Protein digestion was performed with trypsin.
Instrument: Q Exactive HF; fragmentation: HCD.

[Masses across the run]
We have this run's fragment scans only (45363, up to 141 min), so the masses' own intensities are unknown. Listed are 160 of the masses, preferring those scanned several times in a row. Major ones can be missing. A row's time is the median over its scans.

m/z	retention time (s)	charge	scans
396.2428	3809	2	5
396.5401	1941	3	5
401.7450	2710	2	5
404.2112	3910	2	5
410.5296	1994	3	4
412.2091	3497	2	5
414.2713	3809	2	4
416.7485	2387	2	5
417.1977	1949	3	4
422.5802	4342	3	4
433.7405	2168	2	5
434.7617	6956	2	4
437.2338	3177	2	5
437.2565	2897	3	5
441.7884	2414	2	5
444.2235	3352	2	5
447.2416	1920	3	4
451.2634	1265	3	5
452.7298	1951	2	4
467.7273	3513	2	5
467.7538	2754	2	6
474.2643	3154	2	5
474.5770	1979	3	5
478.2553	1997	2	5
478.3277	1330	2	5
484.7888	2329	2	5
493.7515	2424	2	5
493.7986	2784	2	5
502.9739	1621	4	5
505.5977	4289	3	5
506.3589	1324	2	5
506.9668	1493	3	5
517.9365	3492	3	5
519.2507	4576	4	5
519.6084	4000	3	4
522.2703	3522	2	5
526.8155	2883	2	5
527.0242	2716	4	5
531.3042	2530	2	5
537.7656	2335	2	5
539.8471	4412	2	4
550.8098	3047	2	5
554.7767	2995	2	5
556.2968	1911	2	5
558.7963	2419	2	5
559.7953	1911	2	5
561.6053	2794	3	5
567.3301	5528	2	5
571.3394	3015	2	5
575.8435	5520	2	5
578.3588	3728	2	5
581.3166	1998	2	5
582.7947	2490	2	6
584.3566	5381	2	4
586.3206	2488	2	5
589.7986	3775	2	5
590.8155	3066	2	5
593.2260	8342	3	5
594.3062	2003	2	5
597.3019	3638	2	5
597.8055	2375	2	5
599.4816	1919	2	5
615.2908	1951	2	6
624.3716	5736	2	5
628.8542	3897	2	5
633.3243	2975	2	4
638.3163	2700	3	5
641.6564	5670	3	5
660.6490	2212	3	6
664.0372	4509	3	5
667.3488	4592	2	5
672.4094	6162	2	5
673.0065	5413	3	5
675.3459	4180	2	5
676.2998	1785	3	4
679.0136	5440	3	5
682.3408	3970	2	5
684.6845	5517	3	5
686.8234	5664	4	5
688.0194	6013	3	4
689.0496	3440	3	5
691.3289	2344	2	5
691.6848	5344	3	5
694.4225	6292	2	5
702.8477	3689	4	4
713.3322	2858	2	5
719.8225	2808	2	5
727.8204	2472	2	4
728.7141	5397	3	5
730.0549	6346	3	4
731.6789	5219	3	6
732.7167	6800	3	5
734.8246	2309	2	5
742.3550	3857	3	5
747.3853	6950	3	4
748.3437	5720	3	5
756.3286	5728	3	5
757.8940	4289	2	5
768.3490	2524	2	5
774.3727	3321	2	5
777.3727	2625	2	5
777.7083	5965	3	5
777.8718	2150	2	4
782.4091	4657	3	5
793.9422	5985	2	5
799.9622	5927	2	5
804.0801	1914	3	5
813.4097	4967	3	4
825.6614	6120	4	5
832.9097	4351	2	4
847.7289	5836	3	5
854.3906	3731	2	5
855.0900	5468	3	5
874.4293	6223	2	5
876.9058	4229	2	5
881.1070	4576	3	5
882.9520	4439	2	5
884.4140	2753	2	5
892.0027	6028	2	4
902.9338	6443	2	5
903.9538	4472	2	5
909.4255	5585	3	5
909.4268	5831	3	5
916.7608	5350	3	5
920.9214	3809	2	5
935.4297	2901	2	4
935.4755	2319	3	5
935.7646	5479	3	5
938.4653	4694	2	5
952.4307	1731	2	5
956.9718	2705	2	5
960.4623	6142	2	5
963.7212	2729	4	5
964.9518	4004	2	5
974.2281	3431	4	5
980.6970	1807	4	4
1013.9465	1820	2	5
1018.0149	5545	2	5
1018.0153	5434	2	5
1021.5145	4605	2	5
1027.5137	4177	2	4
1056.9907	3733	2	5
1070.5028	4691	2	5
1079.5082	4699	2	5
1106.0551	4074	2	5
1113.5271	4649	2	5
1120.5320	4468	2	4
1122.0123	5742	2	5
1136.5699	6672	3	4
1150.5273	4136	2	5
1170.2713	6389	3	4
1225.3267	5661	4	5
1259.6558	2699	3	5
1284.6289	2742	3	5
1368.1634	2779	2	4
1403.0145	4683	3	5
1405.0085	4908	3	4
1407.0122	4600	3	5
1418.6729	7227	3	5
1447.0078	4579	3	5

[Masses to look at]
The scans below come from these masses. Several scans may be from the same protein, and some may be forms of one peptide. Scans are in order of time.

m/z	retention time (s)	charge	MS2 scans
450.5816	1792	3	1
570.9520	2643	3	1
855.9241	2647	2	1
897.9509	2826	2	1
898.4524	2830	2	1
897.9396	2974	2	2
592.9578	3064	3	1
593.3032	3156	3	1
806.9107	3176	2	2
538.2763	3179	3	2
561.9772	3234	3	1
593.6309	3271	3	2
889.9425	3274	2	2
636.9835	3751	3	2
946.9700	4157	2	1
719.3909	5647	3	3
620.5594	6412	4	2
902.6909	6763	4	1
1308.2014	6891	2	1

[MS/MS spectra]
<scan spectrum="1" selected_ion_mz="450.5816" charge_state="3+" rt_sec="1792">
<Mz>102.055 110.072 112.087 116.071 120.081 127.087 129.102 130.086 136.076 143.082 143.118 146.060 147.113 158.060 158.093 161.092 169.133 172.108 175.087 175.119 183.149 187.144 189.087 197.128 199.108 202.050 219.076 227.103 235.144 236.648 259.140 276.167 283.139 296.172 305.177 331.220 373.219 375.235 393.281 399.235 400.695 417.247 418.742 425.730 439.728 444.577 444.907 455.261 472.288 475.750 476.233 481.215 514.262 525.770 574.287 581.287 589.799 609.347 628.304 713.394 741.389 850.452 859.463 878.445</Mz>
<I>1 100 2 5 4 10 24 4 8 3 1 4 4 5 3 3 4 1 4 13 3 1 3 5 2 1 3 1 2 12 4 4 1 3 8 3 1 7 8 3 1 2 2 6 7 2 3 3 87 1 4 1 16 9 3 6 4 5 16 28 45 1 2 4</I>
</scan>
What each peak is: [(175.119, "y1 +R"), (276.167, "y2 +T"), (375.235, "y3 +V"), (472.288, "y4 +P"), (236.648, "y4++"), (609.347, "y5 +H"), (305.177, "y5++"), (418.742, "y8++ +GGL"), (399.235, "b3 +RIE"), (514.262, "b4 +N(deam)"), (628.304, "b6 +GG"), (741.389, "b7 +L"), (878.445, "b8 +H"), (439.728, "b8++"), (158.093, "y1-NH3"), (259.140, "y2-NH3"), (455.261, "y4-NH3"), (296.172, "y5-H2O++"), (127.087, "b2-NH3++"), (713.394, "a7"), (850.452, "a8"), (444.577, "precursor-H2O+++"), (444.907, "precursor-NH3+++"), (169.133, "internal PV-CO"), (197.128, "internal PV"), (102.055, "imm(E)"), (110.072, "imm(H)"), (112.087, "imm(R-NH3)")]
Assignment: RIEN(deam)GGLHPVTR
Confidence in the match: good, 90%

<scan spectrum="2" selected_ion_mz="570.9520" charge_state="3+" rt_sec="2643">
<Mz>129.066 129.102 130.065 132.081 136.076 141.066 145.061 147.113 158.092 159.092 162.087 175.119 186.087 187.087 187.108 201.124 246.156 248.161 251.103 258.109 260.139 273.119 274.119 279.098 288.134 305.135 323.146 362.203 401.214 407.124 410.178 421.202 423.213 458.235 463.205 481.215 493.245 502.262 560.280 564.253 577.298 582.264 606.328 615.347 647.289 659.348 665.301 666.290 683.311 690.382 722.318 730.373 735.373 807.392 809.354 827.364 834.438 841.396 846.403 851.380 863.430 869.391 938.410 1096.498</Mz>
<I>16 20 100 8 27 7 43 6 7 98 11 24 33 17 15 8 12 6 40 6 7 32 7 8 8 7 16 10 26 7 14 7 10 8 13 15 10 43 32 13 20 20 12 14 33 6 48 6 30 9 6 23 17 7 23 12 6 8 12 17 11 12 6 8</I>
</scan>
What each peak is: [(175.119, "y1 +R"), (401.214, "y3 +PE"), (502.262, "y4 +T"), (615.347, "y5 +I"), (730.373, "y6 +D"), (577.298, "b5"), (690.382, "b6 +I"), (834.438, "b8 +SG"), (1096.498, "b10 +M(ox)D"), (158.092, "y1-NH3"), (407.124, "internal SGM(ox)D"), (136.076, "imm(Y)")]
Assignment: KYDAVISGM(ox)DITPER
Confidence in the match: firm, 99%

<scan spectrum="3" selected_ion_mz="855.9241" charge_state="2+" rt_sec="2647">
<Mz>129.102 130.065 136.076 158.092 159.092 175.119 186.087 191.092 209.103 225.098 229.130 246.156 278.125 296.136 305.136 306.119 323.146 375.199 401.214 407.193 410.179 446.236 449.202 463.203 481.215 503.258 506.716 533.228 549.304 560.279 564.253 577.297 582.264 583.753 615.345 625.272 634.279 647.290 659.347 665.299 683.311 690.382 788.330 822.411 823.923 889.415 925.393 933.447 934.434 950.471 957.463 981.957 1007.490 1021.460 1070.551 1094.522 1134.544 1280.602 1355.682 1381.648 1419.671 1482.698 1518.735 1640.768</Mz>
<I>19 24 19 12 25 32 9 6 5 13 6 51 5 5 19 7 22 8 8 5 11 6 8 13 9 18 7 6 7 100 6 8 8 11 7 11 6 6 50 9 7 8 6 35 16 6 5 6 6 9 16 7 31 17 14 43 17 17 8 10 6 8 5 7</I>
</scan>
The same neutral mass as scan 2, in a different charge state and at about the same time. Recurring here: that scan's b5, b6, y1, y3 and y5.
What each peak is: [(175.119, "y1 +R"), (401.214, "y3 +PE"), (615.345, "y5 +IT"), (934.434, "y8 +GM(ox)D"), (1021.460, "y9 +S"), (1134.544, "y10 +I"), (1419.671, "y13 +DAV"), (407.193, "b3 +KYD"), (577.297, "b5 +AV"), (690.382, "b6 +I"), (158.092, "y1-NH3"), (957.463, "y9-CH4SO"), (1070.551, "y10-CH4SO"), (1355.682, "y13-CH4SO"), (1518.735, "y14-CH4SO"), (549.304, "a5"), (823.923, "precursor-CH4SO++"), (449.202, "internal YDAV"), (136.076, "imm(Y)")]
Assignment: KYDAVISGM(ox)DITPER
Confidence in the match: firm, 99%

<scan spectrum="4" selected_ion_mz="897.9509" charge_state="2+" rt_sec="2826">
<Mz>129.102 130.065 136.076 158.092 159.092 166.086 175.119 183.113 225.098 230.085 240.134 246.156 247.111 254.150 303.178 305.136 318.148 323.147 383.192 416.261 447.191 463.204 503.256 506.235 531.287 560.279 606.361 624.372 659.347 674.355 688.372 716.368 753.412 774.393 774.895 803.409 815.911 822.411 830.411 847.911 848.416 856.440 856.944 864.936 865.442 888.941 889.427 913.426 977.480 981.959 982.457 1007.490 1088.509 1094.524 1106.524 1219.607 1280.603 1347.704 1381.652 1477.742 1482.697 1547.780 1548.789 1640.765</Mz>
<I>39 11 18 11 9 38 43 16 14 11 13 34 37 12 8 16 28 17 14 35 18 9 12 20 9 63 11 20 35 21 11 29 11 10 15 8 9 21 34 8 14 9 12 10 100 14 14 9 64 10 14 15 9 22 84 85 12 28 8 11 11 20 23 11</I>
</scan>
What each peak is: [(175.119, "y1 +R"), (303.178, "y2 +Q"), (416.261, "y3 +L"), (531.287, "y4 +D"), (659.347, "y5 +Q"), (716.368, "y6 +G"), (830.411, "y7 +N"), (977.480, "y8 +F"), (1106.524, "y9 +E"), (1219.607, "y10 +L"), (1347.704, "y11 +K"), (674.355, "y11++"), (1547.780, "y13 +AE"), (774.393, "y13++"), (847.911, "y14++ +M(ox)"), (247.111, "b2 +VM(ox)"), (318.148, "b3 +A"), (447.191, "b4 +E"), (688.372, "b6 +KL"), (158.092, "y1-NH3"), (1088.509, "y9-H2O"), (815.911, "y14-CH4SO++"), (183.113, "b2-CH4SO"), (254.150, "b3-CH4SO"), (383.192, "b4-CH4SO"), (624.372, "b6-CH4SO"), (753.412, "b7-CH4SO"), (865.442, "precursor-CH4SO++"), (888.941, "precursor-NH3++"), (774.895, "y13++ isotope"), (848.416, "y14++ isotope"), (1548.789, "y13 isotope")]
Assignment: VM(ox)AEKLEFNGQDLQR as its M+1 isotope
Confidence in the match: firm, 99%

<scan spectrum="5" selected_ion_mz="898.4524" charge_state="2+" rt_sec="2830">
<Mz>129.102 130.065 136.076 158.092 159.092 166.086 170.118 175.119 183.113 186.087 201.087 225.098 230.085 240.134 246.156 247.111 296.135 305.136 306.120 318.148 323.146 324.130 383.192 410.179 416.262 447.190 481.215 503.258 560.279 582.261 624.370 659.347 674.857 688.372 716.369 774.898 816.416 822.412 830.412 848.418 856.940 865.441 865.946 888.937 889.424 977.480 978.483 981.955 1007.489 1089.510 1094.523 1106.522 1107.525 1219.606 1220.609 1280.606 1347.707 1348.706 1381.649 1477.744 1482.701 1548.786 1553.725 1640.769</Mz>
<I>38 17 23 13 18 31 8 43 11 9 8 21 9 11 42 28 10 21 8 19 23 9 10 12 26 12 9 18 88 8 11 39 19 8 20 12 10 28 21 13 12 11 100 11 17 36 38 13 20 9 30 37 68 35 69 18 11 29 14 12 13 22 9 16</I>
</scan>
What each peak is: [(175.119, "y1 +R"), (416.262, "y3 +LQ"), (659.347, "y5 +QD"), (716.369, "y6 +G"), (830.412, "y7 +N"), (977.480, "y8 +F"), (1106.522, "y9 +E"), (1219.606, "y10 +L"), (1347.707, "y11 +K"), (247.111, "b2 +VM(ox)"), (318.148, "b3 +A"), (447.190, "b4 +E"), (688.372, "b6 +KL"), (158.092, "y1-NH3"), (183.113, "b2-CH4SO"), (383.192, "b4-CH4SO"), (624.370, "b6-CH4SO"), (865.441, "precursor-CH4SO++"), (888.937, "precursor-NH3++"), (865.946, "precursor-CH4SO++ isotope"), (978.483, "y8 isotope"), (1107.525, "y9 isotope"), (1220.609, "y10 isotope"), (1348.706, "y11 isotope")]
Assignment: VM(ox)AEKLEFNGQDLQR as its M+2 isotope
Confidence in the match: firm, 99%

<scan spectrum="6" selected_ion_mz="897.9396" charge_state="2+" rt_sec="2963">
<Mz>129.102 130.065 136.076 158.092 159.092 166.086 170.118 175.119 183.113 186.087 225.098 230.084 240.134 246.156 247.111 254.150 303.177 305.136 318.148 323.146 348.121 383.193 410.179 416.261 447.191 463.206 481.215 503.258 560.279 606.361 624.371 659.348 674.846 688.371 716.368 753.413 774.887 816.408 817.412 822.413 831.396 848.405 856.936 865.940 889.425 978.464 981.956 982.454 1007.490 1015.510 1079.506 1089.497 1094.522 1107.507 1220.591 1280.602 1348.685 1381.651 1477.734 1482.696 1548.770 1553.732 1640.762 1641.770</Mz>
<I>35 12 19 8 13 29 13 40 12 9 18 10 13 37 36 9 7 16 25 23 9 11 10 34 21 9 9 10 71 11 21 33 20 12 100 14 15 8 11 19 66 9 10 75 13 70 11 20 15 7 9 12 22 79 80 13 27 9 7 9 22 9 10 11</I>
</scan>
What each peak is: [(175.119, "y1 +R"), (303.177, "y2 +Q"), (416.261, "y3 +L"), (659.348, "y5 +QD"), (716.368, "y6 +G"), (831.396, "y7 +N(deam)"), (978.464, "y8 +F"), (1107.507, "y9 +E"), (1220.591, "y10 +L"), (1348.685, "y11 +K"), (674.846, "y11++"), (1477.734, "y12 +E"), (1548.770, "y13 +A"), (774.887, "y13++"), (848.405, "y14++ +M(ox)"), (247.111, "b2 +VM(ox)"), (318.148, "b3 +A"), (447.191, "b4 +E"), (688.371, "b6 +KL"), (817.412, "b7 +E"), (1079.506, "b9 +FN(deam)"), (158.092, "y1-NH3"), (1089.497, "y9-H2O"), (816.408, "y14-CH4SO++"), (183.113, "b2-CH4SO"), (254.150, "b3-CH4SO"), (383.193, "b4-CH4SO"), (624.371, "b6-CH4SO"), (753.413, "b7-CH4SO"), (1015.510, "b9-CH4SO"), (865.940, "precursor-CH4SO++"), (889.425, "precursor-NH3++"), (186.087, "internal GQ"), (348.121, "internal M(ox)AE")]
Assignment: VM(ox)AEKLEFN(deam)GQDLQR
Confidence in the match: firm, 99%

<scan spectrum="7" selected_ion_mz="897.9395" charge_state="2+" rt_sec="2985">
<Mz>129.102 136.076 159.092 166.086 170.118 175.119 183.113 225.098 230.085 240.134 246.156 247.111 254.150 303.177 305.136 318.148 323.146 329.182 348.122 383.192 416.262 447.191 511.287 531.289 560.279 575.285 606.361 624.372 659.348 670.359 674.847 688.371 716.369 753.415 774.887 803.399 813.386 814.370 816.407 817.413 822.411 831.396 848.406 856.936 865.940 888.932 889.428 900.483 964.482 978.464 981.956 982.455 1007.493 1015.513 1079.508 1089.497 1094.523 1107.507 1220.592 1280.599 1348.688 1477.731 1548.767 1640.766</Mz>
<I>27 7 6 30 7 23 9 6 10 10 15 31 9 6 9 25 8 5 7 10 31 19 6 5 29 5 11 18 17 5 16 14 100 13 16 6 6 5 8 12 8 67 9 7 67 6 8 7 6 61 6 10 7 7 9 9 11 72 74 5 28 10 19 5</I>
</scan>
Same precursor as scan 6 and at about the same time. Recurring here: that scan's y9, y10, y11, y11++, y12, y13, y13++ and y14++.
What each peak is: [(175.119, "y1 +R"), (303.177, "y2 +Q"), (416.262, "y3 +L"), (531.289, "y4 +D"), (659.348, "y5 +Q"), (716.369, "y6 +G"), (831.396, "y7 +N(deam)"), (978.464, "y8 +F"), (1107.507, "y9 +E"), (1220.592, "y10 +L"), (1348.688, "y11 +K"), (674.847, "y11++"), (1477.731, "y12 +E"), (1548.767, "y13 +A"), (774.887, "y13++"), (848.406, "y14++ +M(ox)"), (247.111, "b2 +VM(ox)"), (318.148, "b3 +A"), (447.191, "b4 +E"), (575.285, "b5 +K"), (688.371, "b6 +L"), (817.413, "b7 +E"), (964.482, "b8 +F"), (1079.508, "b9 +N(deam)"), (813.386, "y7-H2O"), (814.370, "y7-NH3"), (1089.497, "y9-H2O"), (816.407, "y14-CH4SO++"), (183.113, "b2-CH4SO"), (254.150, "b3-CH4SO"), (383.192, "b4-CH4SO"), (511.287, "b5-CH4SO"), (624.372, "b6-CH4SO"), (670.359, "b6-H2O"), (753.415, "b7-CH4SO"), (900.483, "b8-CH4SO"), (1015.513, "b9-CH4SO"), (865.940, "precursor-CH4SO++"), (888.932, "precursor-H2O++"), (889.428, "precursor-NH3++"), (329.182, "internal AEK"), (348.122, "internal M(ox)AE")]
Assignment: VM(ox)AEKLEFN(deam)GQDLQR
Confidence in the match: firm, 99%

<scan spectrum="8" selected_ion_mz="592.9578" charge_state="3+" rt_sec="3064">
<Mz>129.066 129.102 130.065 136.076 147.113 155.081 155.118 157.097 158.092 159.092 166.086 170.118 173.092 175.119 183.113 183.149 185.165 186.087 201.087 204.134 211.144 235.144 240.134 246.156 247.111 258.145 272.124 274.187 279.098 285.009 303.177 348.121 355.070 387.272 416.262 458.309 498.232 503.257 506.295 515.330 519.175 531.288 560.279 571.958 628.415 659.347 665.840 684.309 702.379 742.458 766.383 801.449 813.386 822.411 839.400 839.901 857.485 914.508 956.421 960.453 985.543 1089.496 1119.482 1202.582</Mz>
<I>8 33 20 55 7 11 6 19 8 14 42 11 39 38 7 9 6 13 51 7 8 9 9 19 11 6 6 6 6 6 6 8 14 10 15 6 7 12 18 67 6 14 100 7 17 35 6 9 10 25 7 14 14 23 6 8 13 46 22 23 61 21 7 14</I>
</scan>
Against scan 7, this peptide measures about 18.01 Da lighter. The peaks in common include scan 7's b2, y1, y2, y3, y4 and y5. Moved by the same mass, divided by the ion's charge: that scan's y7 to 813.386, y8 to 960.453, y9 to 1089.496, y10 to 1202.582, y11++ to 665.840.
What each peak is: [(175.119, "y1 +R"), (303.177, "y2 +Q"), (416.262, "y3 +L"), (531.288, "y4 +D"), (659.347, "y5 +Q"), (813.386, "y7 +N(-nh3)G"), (960.453, "y8 +F"), (1089.496, "y9 +E"), (1202.582, "y10 +L"), (665.840, "y11++ +K"), (839.400, "y14++ +M(ox)AE"), (247.111, "b2 +VM(ox)"), (158.092, "y1-NH3"), (183.113, "b2-CH4SO"), (839.901, "y14++ isotope")]
Assignment: VM(ox)AEKLEFN(-nh3)GQDLQR
Confidence in the match: fair, 70%

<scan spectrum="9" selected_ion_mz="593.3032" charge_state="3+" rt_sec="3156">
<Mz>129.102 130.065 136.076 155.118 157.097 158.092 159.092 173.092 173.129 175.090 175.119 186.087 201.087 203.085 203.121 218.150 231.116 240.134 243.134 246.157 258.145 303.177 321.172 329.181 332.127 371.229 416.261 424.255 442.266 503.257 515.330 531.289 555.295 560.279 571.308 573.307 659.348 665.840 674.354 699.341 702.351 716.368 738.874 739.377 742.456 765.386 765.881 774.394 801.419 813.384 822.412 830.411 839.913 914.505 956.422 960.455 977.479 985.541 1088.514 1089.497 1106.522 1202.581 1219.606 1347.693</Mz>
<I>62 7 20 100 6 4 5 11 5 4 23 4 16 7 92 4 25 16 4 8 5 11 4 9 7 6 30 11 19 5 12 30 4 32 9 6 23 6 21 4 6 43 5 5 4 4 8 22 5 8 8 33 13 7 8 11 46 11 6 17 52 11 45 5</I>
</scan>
Compared with scan 7, this peptide measures about 16.98 Da lighter. Recurring here: scan 7's y1, y2, y3, y4, y5 and y6. Shifted by that mass, divided by the ion's charge: that scan's y14++ to 839.913.
What each peak is: [(175.119, "y1 +R"), (303.177, "y2 +Q"), (416.261, "y3 +L"), (531.289, "y4 +D"), (659.348, "y5 +Q"), (716.368, "y6 +G"), (830.411, "y7 +N"), (977.479, "y8 +F"), (1106.522, "y9 +E"), (1219.606, "y10 +L"), (1347.693, "y11 +K"), (674.354, "y11++"), (738.874, "y12++ +E"), (774.394, "y13++ +A"), (839.913, "y14++ +M"), (231.116, "b2 +VM"), (801.419, "b7"), (560.279, "b10++ +FNG"), (158.092, "y1-NH3"), (321.172, "y5-H2O++"), (699.341, "y6-NH3"), (813.384, "y7-NH3"), (960.455, "y8-NH3"), (1088.514, "y9-H2O"), (1089.497, "y9-NH3"), (1202.581, "y10-NH3"), (665.840, "y11-NH3++"), (765.386, "y13-H2O++"), (765.881, "y13-NH3++"), (203.121, "a2"), (175.090, "internal MA-CO"), (186.087, "internal GQ"), (203.085, "internal MA"), (240.134, "internal EK-H2O"), (243.134, "internal LE"), (258.145, "internal EK"), (329.181, "internal AEK"), (332.127, "internal MAE"), (371.229, "internal EKL"), (442.266, "internal AEKL"), (739.377, "y12++ isotope")]
Assignment: VMAEKLEFNGQDLQR
Confidence in the match: firm, 99%
Probable second peptide in the scan: AEAGDNLGALVR/2 at m/z 593.32, with b2 201.087, y5 515.330, y7 742.456, y9 914.505, y10 985.541

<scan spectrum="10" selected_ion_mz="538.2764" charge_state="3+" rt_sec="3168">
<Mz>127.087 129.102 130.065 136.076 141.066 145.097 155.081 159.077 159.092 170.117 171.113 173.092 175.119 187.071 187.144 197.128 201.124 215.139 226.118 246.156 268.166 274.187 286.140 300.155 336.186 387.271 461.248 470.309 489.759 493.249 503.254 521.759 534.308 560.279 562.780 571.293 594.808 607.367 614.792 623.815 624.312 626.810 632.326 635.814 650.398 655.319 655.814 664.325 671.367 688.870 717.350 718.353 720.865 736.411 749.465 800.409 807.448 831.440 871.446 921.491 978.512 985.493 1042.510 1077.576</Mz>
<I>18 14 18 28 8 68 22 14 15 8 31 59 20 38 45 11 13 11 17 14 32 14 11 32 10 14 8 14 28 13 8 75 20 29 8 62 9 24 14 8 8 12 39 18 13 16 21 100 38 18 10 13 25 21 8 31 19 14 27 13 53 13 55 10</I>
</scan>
What each peak is: [(274.187, "y2 +RV"), (387.271, "y3 +L"), (534.308, "y4 +M(ox)"), (671.367, "y5 +H"), (336.186, "y5++"), (800.409, "y6 +E"), (871.446, "y7 +A"), (985.493, "y8 +N"), (493.249, "y8++"), (1042.510, "y9 +G"), (521.759, "y9++"), (571.293, "y10++ +V"), (635.814, "y11++ +E"), (664.325, "y12++ +G"), (720.865, "y13++ +L"), (173.092, "b2 +AT"), (470.309, "y4-CH4SO"), (607.367, "y5-CH4SO"), (736.411, "y6-CH4SO"), (807.448, "y7-CH4SO"), (921.491, "y8-CH4SO"), (461.248, "y8-CH4SO++"), (978.512, "y9-CH4SO"), (489.759, "y9-CH4SO++"), (1077.576, "y10-CH4SO"), (562.780, "y10-NH3++"), (626.810, "y11-H2O++"), (632.326, "y12-CH4SO++"), (655.319, "y12-H2O++"), (655.814, "y12-NH3++"), (688.870, "y13-CH4SO++"), (155.081, "b2-H2O"), (268.166, "b3-H2O"), (145.097, "a2"), (159.077, "internal GE-CO"), (171.113, "internal LG"), (187.071, "internal GE"), (187.144, "internal TL-CO"), (197.128, "internal TL-H2O"), (215.139, "internal TL"), (286.140, "internal GEV"), (300.155, "internal LGE")]
Assignment: ATLGEVGNAEHM(ox)LRV
Confidence in the match: firm, 99%

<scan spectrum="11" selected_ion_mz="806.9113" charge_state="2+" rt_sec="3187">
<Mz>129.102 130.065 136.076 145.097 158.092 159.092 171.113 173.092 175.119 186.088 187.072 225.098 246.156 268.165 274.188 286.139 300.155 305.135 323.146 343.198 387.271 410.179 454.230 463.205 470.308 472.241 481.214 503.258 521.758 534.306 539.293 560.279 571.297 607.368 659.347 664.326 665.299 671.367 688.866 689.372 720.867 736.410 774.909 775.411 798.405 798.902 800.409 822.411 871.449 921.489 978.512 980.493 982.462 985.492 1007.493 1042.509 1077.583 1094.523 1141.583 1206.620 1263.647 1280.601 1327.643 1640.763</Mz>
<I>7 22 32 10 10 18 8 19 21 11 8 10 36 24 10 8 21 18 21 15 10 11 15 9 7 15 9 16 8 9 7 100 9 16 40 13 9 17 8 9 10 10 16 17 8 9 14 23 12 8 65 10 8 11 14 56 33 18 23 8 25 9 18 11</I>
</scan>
The same neutral mass as scan 10, at another charge and at about the same time. The peaks in common include that scan's y6, y7, y8, y9, y9++, y10++, y12++ and y13++.
What each peak is: [(274.188, "y2 +RV"), (387.271, "y3 +L"), (534.306, "y4 +M(ox)"), (671.367, "y5 +H"), (800.409, "y6 +E"), (871.449, "y7 +A"), (985.492, "y8 +N"), (1042.509, "y9 +G"), (521.758, "y9++"), (1141.583, "y10 +V"), (571.297, "y10++"), (1327.643, "y12 +GE"), (664.326, "y12++"), (720.867, "y13++ +L"), (173.092, "b2 +AT"), (343.198, "b4 +LG"), (472.241, "b5 +E"), (470.308, "y4-CH4SO"), (607.368, "y5-CH4SO"), (736.410, "y6-CH4SO"), (921.489, "y8-CH4SO"), (978.512, "y9-CH4SO"), (1077.583, "y10-CH4SO"), (539.293, "y10-CH4SO++"), (1206.620, "y11-CH4SO"), (1263.647, "y12-CH4SO"), (688.866, "y13-CH4SO++"), (268.165, "b3-H2O"), (454.230, "b5-H2O"), (145.097, "a2"), (774.909, "precursor-CH4SO++"), (286.139, "internal GEV"), (300.155, "internal LGE"), (689.372, "y13-CH4SO++ isotope"), (775.411, "precursor-CH4SO++ isotope")]
Assignment: ATLGEVGNAEHM(ox)LRV
Confidence in the match: firm, 99%

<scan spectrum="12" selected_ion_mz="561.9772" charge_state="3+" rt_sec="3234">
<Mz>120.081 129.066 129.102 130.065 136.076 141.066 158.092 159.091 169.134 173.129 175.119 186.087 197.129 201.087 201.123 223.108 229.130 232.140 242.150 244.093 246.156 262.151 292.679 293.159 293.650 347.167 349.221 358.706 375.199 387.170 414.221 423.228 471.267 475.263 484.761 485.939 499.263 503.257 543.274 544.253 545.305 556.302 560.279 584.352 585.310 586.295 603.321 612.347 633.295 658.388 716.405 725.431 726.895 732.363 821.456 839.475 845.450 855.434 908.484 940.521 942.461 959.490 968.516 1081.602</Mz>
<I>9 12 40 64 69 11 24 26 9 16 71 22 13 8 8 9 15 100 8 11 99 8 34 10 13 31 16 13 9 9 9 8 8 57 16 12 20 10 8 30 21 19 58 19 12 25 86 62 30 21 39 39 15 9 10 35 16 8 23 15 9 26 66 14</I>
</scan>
What each peak is: [(175.119, "y1 +R"), (232.140, "y2 +G"), (347.167, "y3 +D"), (475.263, "y4 +K"), (603.321, "y5 +Q"), (716.405, "y6 +L"), (358.706, "y6++"), (845.450, "y7 +E"), (423.228, "y7++"), (959.490, "y8 +N"), (485.939, "y12+++"), (499.263, "b4"), (612.347, "b5 +I"), (725.431, "b6 +L"), (839.475, "b7 +N"), (968.516, "b8 +E"), (484.761, "b8++"), (1081.602, "b9 +L"), (726.895, "b12++ +QKD"), (158.092, "y1-NH3"), (229.130, "y4-H2O++"), (585.310, "y5-H2O"), (586.295, "y5-NH3"), (293.159, "y5-H2O++"), (293.650, "y5-NH3++"), (414.221, "y7-H2O++"), (942.461, "y8-NH3"), (821.456, "b7-H2O"), (201.123, "a2"), (471.267, "a4"), (584.352, "a5"), (940.521, "a8"), (556.302, "precursor-NH3+++"), (242.150, "internal LQ"), (244.093, "internal NE")]
Assignment: IDRNILNELQKDGR
Confidence in the match: firm, 99%

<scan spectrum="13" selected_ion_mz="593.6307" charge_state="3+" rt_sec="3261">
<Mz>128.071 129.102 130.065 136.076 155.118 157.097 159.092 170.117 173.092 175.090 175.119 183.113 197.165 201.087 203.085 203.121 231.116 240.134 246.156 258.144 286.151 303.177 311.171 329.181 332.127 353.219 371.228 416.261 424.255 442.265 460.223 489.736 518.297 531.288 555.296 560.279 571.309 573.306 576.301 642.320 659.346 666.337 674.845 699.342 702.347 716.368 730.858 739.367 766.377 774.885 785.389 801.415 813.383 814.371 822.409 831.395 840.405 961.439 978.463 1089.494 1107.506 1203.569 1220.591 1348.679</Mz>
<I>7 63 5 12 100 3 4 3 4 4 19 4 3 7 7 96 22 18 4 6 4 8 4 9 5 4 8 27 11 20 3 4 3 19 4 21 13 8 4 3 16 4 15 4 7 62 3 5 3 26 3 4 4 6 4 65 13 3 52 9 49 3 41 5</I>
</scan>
Against scan 9, the neutral mass is about 0.98 Da heavier. The peaks in common include scan 9's b2, b7, y1, y2, y3, y4, y5 and y6. Shifted by that mass: that scan's y7 to 831.395, y8 to 978.463, y9 to 1107.506, y10 to 1220.591, y11 to 1348.679.
What each peak is: [(175.119, "y1 +R"), (303.177, "y2 +Q"), (416.261, "y3 +L"), (531.288, "y4 +D"), (659.346, "y5 +Q"), (716.368, "y6 +G"), (831.395, "y7 +N(deam)"), (978.463, "y8 +F"), (489.736, "y8++"), (1107.506, "y9 +E"), (1220.591, "y10 +L"), (1348.679, "y11 +K"), (674.845, "y11++"), (739.367, "y12++ +E"), (774.885, "y13++ +A"), (840.405, "y14++ +M"), (231.116, "b2 +VM"), (801.415, "b7"), (286.151, "y2-NH3"), (642.320, "y5-NH3"), (699.342, "y6-NH3"), (813.383, "y7-H2O"), (814.371, "y7-NH3"), (961.439, "y8-NH3"), (1089.494, "y9-H2O"), (1203.569, "y10-NH3"), (666.337, "y11-NH3++"), (730.858, "y12-NH3++"), (766.377, "y13-NH3++"), (203.121, "a2"), (173.092, "internal AE-CO"), (175.090, "internal MA-CO"), (201.087, "internal AE"), (203.085, "internal MA"), (240.134, "internal EK-H2O"), (258.144, "internal EK"), (311.171, "internal AEK-H2O"), (329.181, "internal AEK"), (332.127, "internal MAE"), (353.219, "internal EKL-H2O"), (371.228, "internal EKL"), (442.265, "internal AEKL"), (460.223, "internal MAEK"), (518.297, "internal KLEF")]
Assignment: VMAEKLEFN(deam)GQDLQR
Confidence in the match: firm, 99%

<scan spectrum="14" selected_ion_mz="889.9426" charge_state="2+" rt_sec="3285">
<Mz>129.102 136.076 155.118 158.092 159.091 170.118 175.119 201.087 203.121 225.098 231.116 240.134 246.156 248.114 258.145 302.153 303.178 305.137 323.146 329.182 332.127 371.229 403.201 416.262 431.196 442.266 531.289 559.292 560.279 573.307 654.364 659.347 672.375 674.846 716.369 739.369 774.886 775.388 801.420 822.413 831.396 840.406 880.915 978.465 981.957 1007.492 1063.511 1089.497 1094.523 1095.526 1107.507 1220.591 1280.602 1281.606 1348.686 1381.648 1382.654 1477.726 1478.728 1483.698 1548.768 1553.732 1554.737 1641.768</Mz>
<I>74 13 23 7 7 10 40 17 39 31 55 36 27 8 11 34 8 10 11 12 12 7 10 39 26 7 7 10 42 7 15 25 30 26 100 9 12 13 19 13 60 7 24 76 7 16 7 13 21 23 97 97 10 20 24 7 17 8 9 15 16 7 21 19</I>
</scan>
The same neutral mass as scan 13, at another charge and at about the same time. Recurring here: scan 13's y8, y9, y10, y11, y11++, y12++, y13++ and y14++.
What each peak is: [(175.119, "y1 +R"), (303.178, "y2 +Q"), (416.262, "y3 +L"), (531.289, "y4 +D"), (659.347, "y5 +Q"), (716.369, "y6 +G"), (831.396, "y7 +N(deam)"), (978.465, "y8 +F"), (1107.507, "y9 +E"), (1220.591, "y10 +L"), (1348.686, "y11 +K"), (674.846, "y11++"), (1477.726, "y12 +E"), (739.369, "y12++"), (1548.768, "y13 +A"), (774.886, "y13++"), (840.406, "y14++ +M"), (231.116, "b2 +VM"), (302.153, "b3 +A"), (431.196, "b4 +E"), (559.292, "b5 +K"), (672.375, "b6 +L"), (801.420, "b7 +E"), (1063.511, "b9 +FN(deam)"), (158.092, "y1-NH3"), (1089.497, "y9-H2O"), (654.364, "b6-H2O"), (203.121, "a2"), (403.201, "a4"), (201.087, "internal AE"), (240.134, "internal EK-H2O"), (258.145, "internal EK"), (329.182, "internal AEK"), (332.127, "internal MAE"), (371.229, "internal EKL"), (442.266, "internal AEKL"), (775.388, "y13++ isotope"), (1478.728, "y12 isotope")]
Assignment: VMAEKLEFN(deam)GQDLQR
Confidence in the match: firm, 99%

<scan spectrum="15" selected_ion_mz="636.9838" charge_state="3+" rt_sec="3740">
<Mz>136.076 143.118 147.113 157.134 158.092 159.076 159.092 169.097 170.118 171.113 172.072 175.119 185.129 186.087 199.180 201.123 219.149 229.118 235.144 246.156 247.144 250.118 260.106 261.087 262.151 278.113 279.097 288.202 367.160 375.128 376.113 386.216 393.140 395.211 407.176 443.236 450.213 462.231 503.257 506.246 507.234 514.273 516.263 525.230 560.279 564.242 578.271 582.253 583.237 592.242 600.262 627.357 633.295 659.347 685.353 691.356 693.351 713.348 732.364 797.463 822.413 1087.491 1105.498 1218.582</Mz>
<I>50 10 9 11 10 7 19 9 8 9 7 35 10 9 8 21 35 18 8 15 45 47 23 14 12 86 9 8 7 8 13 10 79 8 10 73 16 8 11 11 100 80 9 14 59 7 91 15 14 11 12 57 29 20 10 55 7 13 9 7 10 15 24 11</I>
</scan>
What each peak is: [(175.119, "y1 +R"), (450.213, "y4 +GAM(ox)"), (507.234, "y5 +G"), (578.271, "y6 +A"), (691.356, "y7 +I"), (247.144, "b2 +VF"), (506.246, "b4 +MQ"), (1105.498, "b11"), (1218.582, "b12 +I"), (158.092, "y1-NH3"), (386.216, "y4-CH4SO"), (443.236, "y5-CH4SO"), (514.273, "y6-CH4SO"), (627.357, "y7-CH4SO"), (797.463, "y9-CH4SO"), (693.351, "y15-H2O++"), (1087.491, "b11-H2O"), (219.149, "a2"), (186.087, "internal AGG"), (407.176, "internal FMQ")]
Assignment: VFMQPASEGTGIIAGGAM(ox)R
Confidence in the match: good, 90%

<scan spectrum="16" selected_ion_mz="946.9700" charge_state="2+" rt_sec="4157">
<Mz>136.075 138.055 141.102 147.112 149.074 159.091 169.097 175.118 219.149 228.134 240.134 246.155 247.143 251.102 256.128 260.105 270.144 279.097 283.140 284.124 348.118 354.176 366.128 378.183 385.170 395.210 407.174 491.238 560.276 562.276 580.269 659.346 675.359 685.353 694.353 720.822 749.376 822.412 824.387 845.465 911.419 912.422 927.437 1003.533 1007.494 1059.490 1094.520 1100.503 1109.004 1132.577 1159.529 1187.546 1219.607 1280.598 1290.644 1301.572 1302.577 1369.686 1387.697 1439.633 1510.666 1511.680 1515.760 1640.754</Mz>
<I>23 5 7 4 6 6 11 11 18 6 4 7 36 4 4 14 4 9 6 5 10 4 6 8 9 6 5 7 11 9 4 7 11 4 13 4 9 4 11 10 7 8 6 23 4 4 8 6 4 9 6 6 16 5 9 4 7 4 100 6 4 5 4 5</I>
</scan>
Relative to scan 15, this peptide measures about 16.00 Da lighter. The peaks in common include that scan's b2 and y1. Moved by the same mass: scan 15's y5 to 491.238, y6 to 562.276, y7 to 675.359.
What each peak is: [(175.118, "y1 +R"), (491.238, "y5"), (562.276, "y6 +A"), (675.359, "y7 +I"), (845.465, "y9 +GI"), (1003.533, "y11 +GT"), (1132.577, "y12 +E"), (1219.607, "y13 +S"), (1290.644, "y14 +A"), (1387.697, "y15 +P"), (694.353, "y15++"), (1515.760, "y16 +Q"), (247.143, "b2 +VF"), (378.183, "b3 +M"), (1369.686, "y15-H2O"), (685.353, "y15-H2O++"), (749.376, "y16-H2O++"), (219.149, "a2"), (141.102, "internal PA-CO"), (169.097, "internal PA"), (256.128, "internal PAS"), (260.105, "internal MQ"), (385.170, "internal PASE"), (407.174, "internal FMQ")]
Assignment: VFMQPASEGTGIIAGGAMR
Confidence in the match: firm, 99%

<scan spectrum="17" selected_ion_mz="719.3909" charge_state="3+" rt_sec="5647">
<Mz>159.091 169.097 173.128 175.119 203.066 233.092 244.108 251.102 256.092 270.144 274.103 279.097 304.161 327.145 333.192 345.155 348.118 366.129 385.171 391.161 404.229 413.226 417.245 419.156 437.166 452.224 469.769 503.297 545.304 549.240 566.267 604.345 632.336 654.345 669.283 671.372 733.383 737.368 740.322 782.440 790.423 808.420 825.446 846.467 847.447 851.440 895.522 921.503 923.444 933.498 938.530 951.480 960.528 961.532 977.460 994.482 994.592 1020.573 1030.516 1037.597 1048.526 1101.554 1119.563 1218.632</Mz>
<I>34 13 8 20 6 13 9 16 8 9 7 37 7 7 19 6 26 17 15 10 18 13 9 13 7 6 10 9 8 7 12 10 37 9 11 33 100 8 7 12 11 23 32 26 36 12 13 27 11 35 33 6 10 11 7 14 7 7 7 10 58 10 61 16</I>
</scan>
What each peak is: [(175.119, "y1 +R"), (304.161, "y2 +E"), (417.245, "y3 +L"), (545.304, "y4 +Q"), (632.336, "y5 +S"), (733.383, "y6 +T"), (846.467, "y7 +I"), (933.498, "y8 +S"), (1048.526, "y9 +D"), (1119.563, "y10 +A"), (1218.632, "y11 +V"), (654.345, "b6"), (825.446, "b7 +K(carb)"), (413.226, "b7++"), (938.530, "b8 +L"), (469.769, "b8++"), (1037.597, "b9 +V"), (1030.516, "y9-H2O"), (1101.554, "y10-H2O"), (169.097, "b3-H2O++"), (808.420, "b7-NH3"), (921.503, "b8-NH3"), (1020.573, "b9-NH3"), (203.066, "internal DS"), (256.092, "internal ADS-H2O"), (274.103, "internal ADS")]
Assignment: KPELDAK(carb)LVADSITSQLER
Confidence in the match: good, 90%

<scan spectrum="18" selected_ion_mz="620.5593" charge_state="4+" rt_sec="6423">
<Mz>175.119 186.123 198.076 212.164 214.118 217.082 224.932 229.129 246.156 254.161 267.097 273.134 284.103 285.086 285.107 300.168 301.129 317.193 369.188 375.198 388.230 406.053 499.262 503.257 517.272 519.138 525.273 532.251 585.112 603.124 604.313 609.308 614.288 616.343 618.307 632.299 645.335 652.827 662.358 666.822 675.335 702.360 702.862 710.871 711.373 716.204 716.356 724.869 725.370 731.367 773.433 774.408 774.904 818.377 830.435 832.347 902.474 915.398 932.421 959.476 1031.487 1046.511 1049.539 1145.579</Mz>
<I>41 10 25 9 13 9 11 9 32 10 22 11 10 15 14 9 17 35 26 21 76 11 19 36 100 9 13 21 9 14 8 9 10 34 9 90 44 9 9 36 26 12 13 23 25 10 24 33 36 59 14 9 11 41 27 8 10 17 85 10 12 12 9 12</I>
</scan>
What each peak is: [(175.119, "y1 +R"), (246.156, "y2 +A"), (317.193, "y3 +A"), (388.230, "y4 +A"), (517.272, "y5 +E"), (632.299, "y6 +D"), (818.377, "y7 +W"), (932.421, "y8 +N"), (1031.487, "y9 +V"), (254.161, "b2 +RP"), (369.188, "b3 +D"), (532.251, "b4 +Y"), (645.335, "b5 +I"), (773.433, "b6 +K"), (902.474, "b7 +E"), (1049.539, "b8 +F"), (525.273, "b8++"), (618.307, "b9++ +W"), (675.335, "b10++ +N"), (724.869, "b11++ +V"), (774.408, "b12++ +V"), (229.129, "y2-NH3"), (300.168, "y3-NH3"), (499.262, "y5-H2O"), (614.288, "y6-H2O"), (915.398, "y8-NH3"), (609.308, "b9-H2O++"), (666.822, "b10-NH3++"), (716.356, "b11-NH3++"), (186.123, "internal NV-CO"), (214.118, "internal NV"), (273.134, "internal WN-CO"), (301.129, "internal WN"), (725.370, "b11++ isotope"), (774.904, "b12++ isotope")]
Assignment: RPDYIKEFWNVVNWDEAAAR
Confidence in the match: firm, 99%

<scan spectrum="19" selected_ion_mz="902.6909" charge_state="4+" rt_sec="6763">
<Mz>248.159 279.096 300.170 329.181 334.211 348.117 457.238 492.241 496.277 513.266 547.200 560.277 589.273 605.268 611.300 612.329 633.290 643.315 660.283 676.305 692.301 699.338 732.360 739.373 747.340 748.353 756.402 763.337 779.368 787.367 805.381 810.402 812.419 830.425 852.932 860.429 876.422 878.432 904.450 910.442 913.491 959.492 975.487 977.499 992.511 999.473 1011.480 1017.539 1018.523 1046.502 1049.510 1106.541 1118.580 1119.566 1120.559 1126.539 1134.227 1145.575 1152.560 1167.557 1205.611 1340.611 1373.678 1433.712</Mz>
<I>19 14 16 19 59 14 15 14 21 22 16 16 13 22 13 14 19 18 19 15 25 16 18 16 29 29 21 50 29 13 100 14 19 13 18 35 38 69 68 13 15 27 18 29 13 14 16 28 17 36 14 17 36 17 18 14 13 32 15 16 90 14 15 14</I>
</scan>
What each peak is: [(589.273, "y5"), (676.305, "y6 +S"), (747.340, "y7 +A"), (860.429, "y8 +I"), (959.492, "y9 +V"), (513.266, "b6"), (612.329, "b7 +V")]
Assignment: AAGAELVGMEDLAEQIKKGEMN(deam)FDVVIASPDAMR as its M+1 isotope
Confidence in the match: tentative, 40%
Runners-up: AAGAELVGMEDLAEQIKKGEMNFDVVIASPDAMR as its M+2 isotope [speculative, 10%]; AAGAELVGMEDLAEQ(deam)IKKGEMNFDVVIASPDAMR as its M+1 isotope [speculative, 10%]

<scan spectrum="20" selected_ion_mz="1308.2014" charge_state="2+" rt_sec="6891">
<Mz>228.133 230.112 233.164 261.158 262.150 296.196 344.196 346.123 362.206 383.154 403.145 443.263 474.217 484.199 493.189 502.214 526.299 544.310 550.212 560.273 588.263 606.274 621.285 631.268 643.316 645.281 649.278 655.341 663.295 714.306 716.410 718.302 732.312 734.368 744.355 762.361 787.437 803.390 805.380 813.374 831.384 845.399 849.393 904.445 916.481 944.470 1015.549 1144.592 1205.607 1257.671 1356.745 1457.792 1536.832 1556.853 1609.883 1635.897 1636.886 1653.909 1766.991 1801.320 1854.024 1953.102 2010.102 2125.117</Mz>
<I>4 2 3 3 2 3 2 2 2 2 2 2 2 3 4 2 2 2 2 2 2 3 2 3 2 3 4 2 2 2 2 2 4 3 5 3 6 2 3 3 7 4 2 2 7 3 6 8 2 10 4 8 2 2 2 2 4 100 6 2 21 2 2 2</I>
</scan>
What each peak is: [(787.437, "y7"), (916.481, "y8 +E"), (1015.549, "y9 +V"), (1144.592, "y10 +E"), (1257.671, "y11 +I"), (1356.745, "y12 +V"), (1457.792, "y13 +T"), (1556.853, "y14 +V"), (1653.909, "y15 +P"), (1766.991, "y16 +I"), (1854.024, "y17 +S"), (1953.102, "y18 +V"), (2010.102, "y19 +G"), (261.158, "b2 +IF"), (362.206, "b3 +T"), (606.274, "b5 +ED"), (663.295, "b6 +G"), (762.361, "b7 +V"), (849.393, "b8 +S"), (228.133, "y2-H2O"), (1635.897, "y15-H2O"), (1636.886, "y15-NH3"), (344.196, "b3-H2O"), (588.263, "b5-H2O"), (645.281, "b6-H2O"), (744.355, "b7-H2O"), (831.384, "b8-H2O"), (944.470, "b9-H2O"), (233.164, "a2"), (734.368, "a7"), (230.112, "internal TQ"), (346.123, "internal TED"), (403.145, "internal TEDG"), (493.189, "internal FTED")]
Assignment: IFTEDGVSIPVTVIEVEANRVTQV
Confidence in the match: firm, 99%

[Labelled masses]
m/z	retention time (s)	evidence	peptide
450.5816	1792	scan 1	RIEN(deam)GGLHPVTR
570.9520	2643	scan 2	KYDAVISGM(ox)DITPER
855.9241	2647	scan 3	KYDAVISGM(ox)DITPER
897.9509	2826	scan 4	VM(ox)AEKLEFNGQDLQR as its M+1 isotope
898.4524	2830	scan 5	VM(ox)AEKLEFNGQDLQR as its M+2 isotope
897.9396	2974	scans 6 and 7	VM(ox)AEKLEFN(deam)GQDLQR
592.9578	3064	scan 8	VM(ox)AEKLEFN(-nh3)GQDLQR (uncertain)
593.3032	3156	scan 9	VMAEKLEFNGQDLQR
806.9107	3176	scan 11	ATLGEVGNAEHM(ox)LRV
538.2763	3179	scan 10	ATLGEVGNAEHM(ox)LRV
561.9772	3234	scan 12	IDRNILNELQKDGR
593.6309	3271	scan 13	VMAEKLEFN(deam)GQDLQR
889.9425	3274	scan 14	VMAEKLEFN(deam)GQDLQR
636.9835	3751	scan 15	VFMQPASEGTGIIAGGAM(ox)R
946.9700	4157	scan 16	VFMQPASEGTGIIAGGAMR
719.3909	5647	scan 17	KPELDAK(carb)LVADSITSQLER
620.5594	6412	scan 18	RPDYIKEFWNVVNWDEAAAR
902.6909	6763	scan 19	AAGAELVGMEDLAEQIKKGEMN(deam)FDVVIASPDAMR as its M+1 isotope (only a guess)
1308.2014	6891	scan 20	IFTEDGVSIPVTVIEVEANRVTQV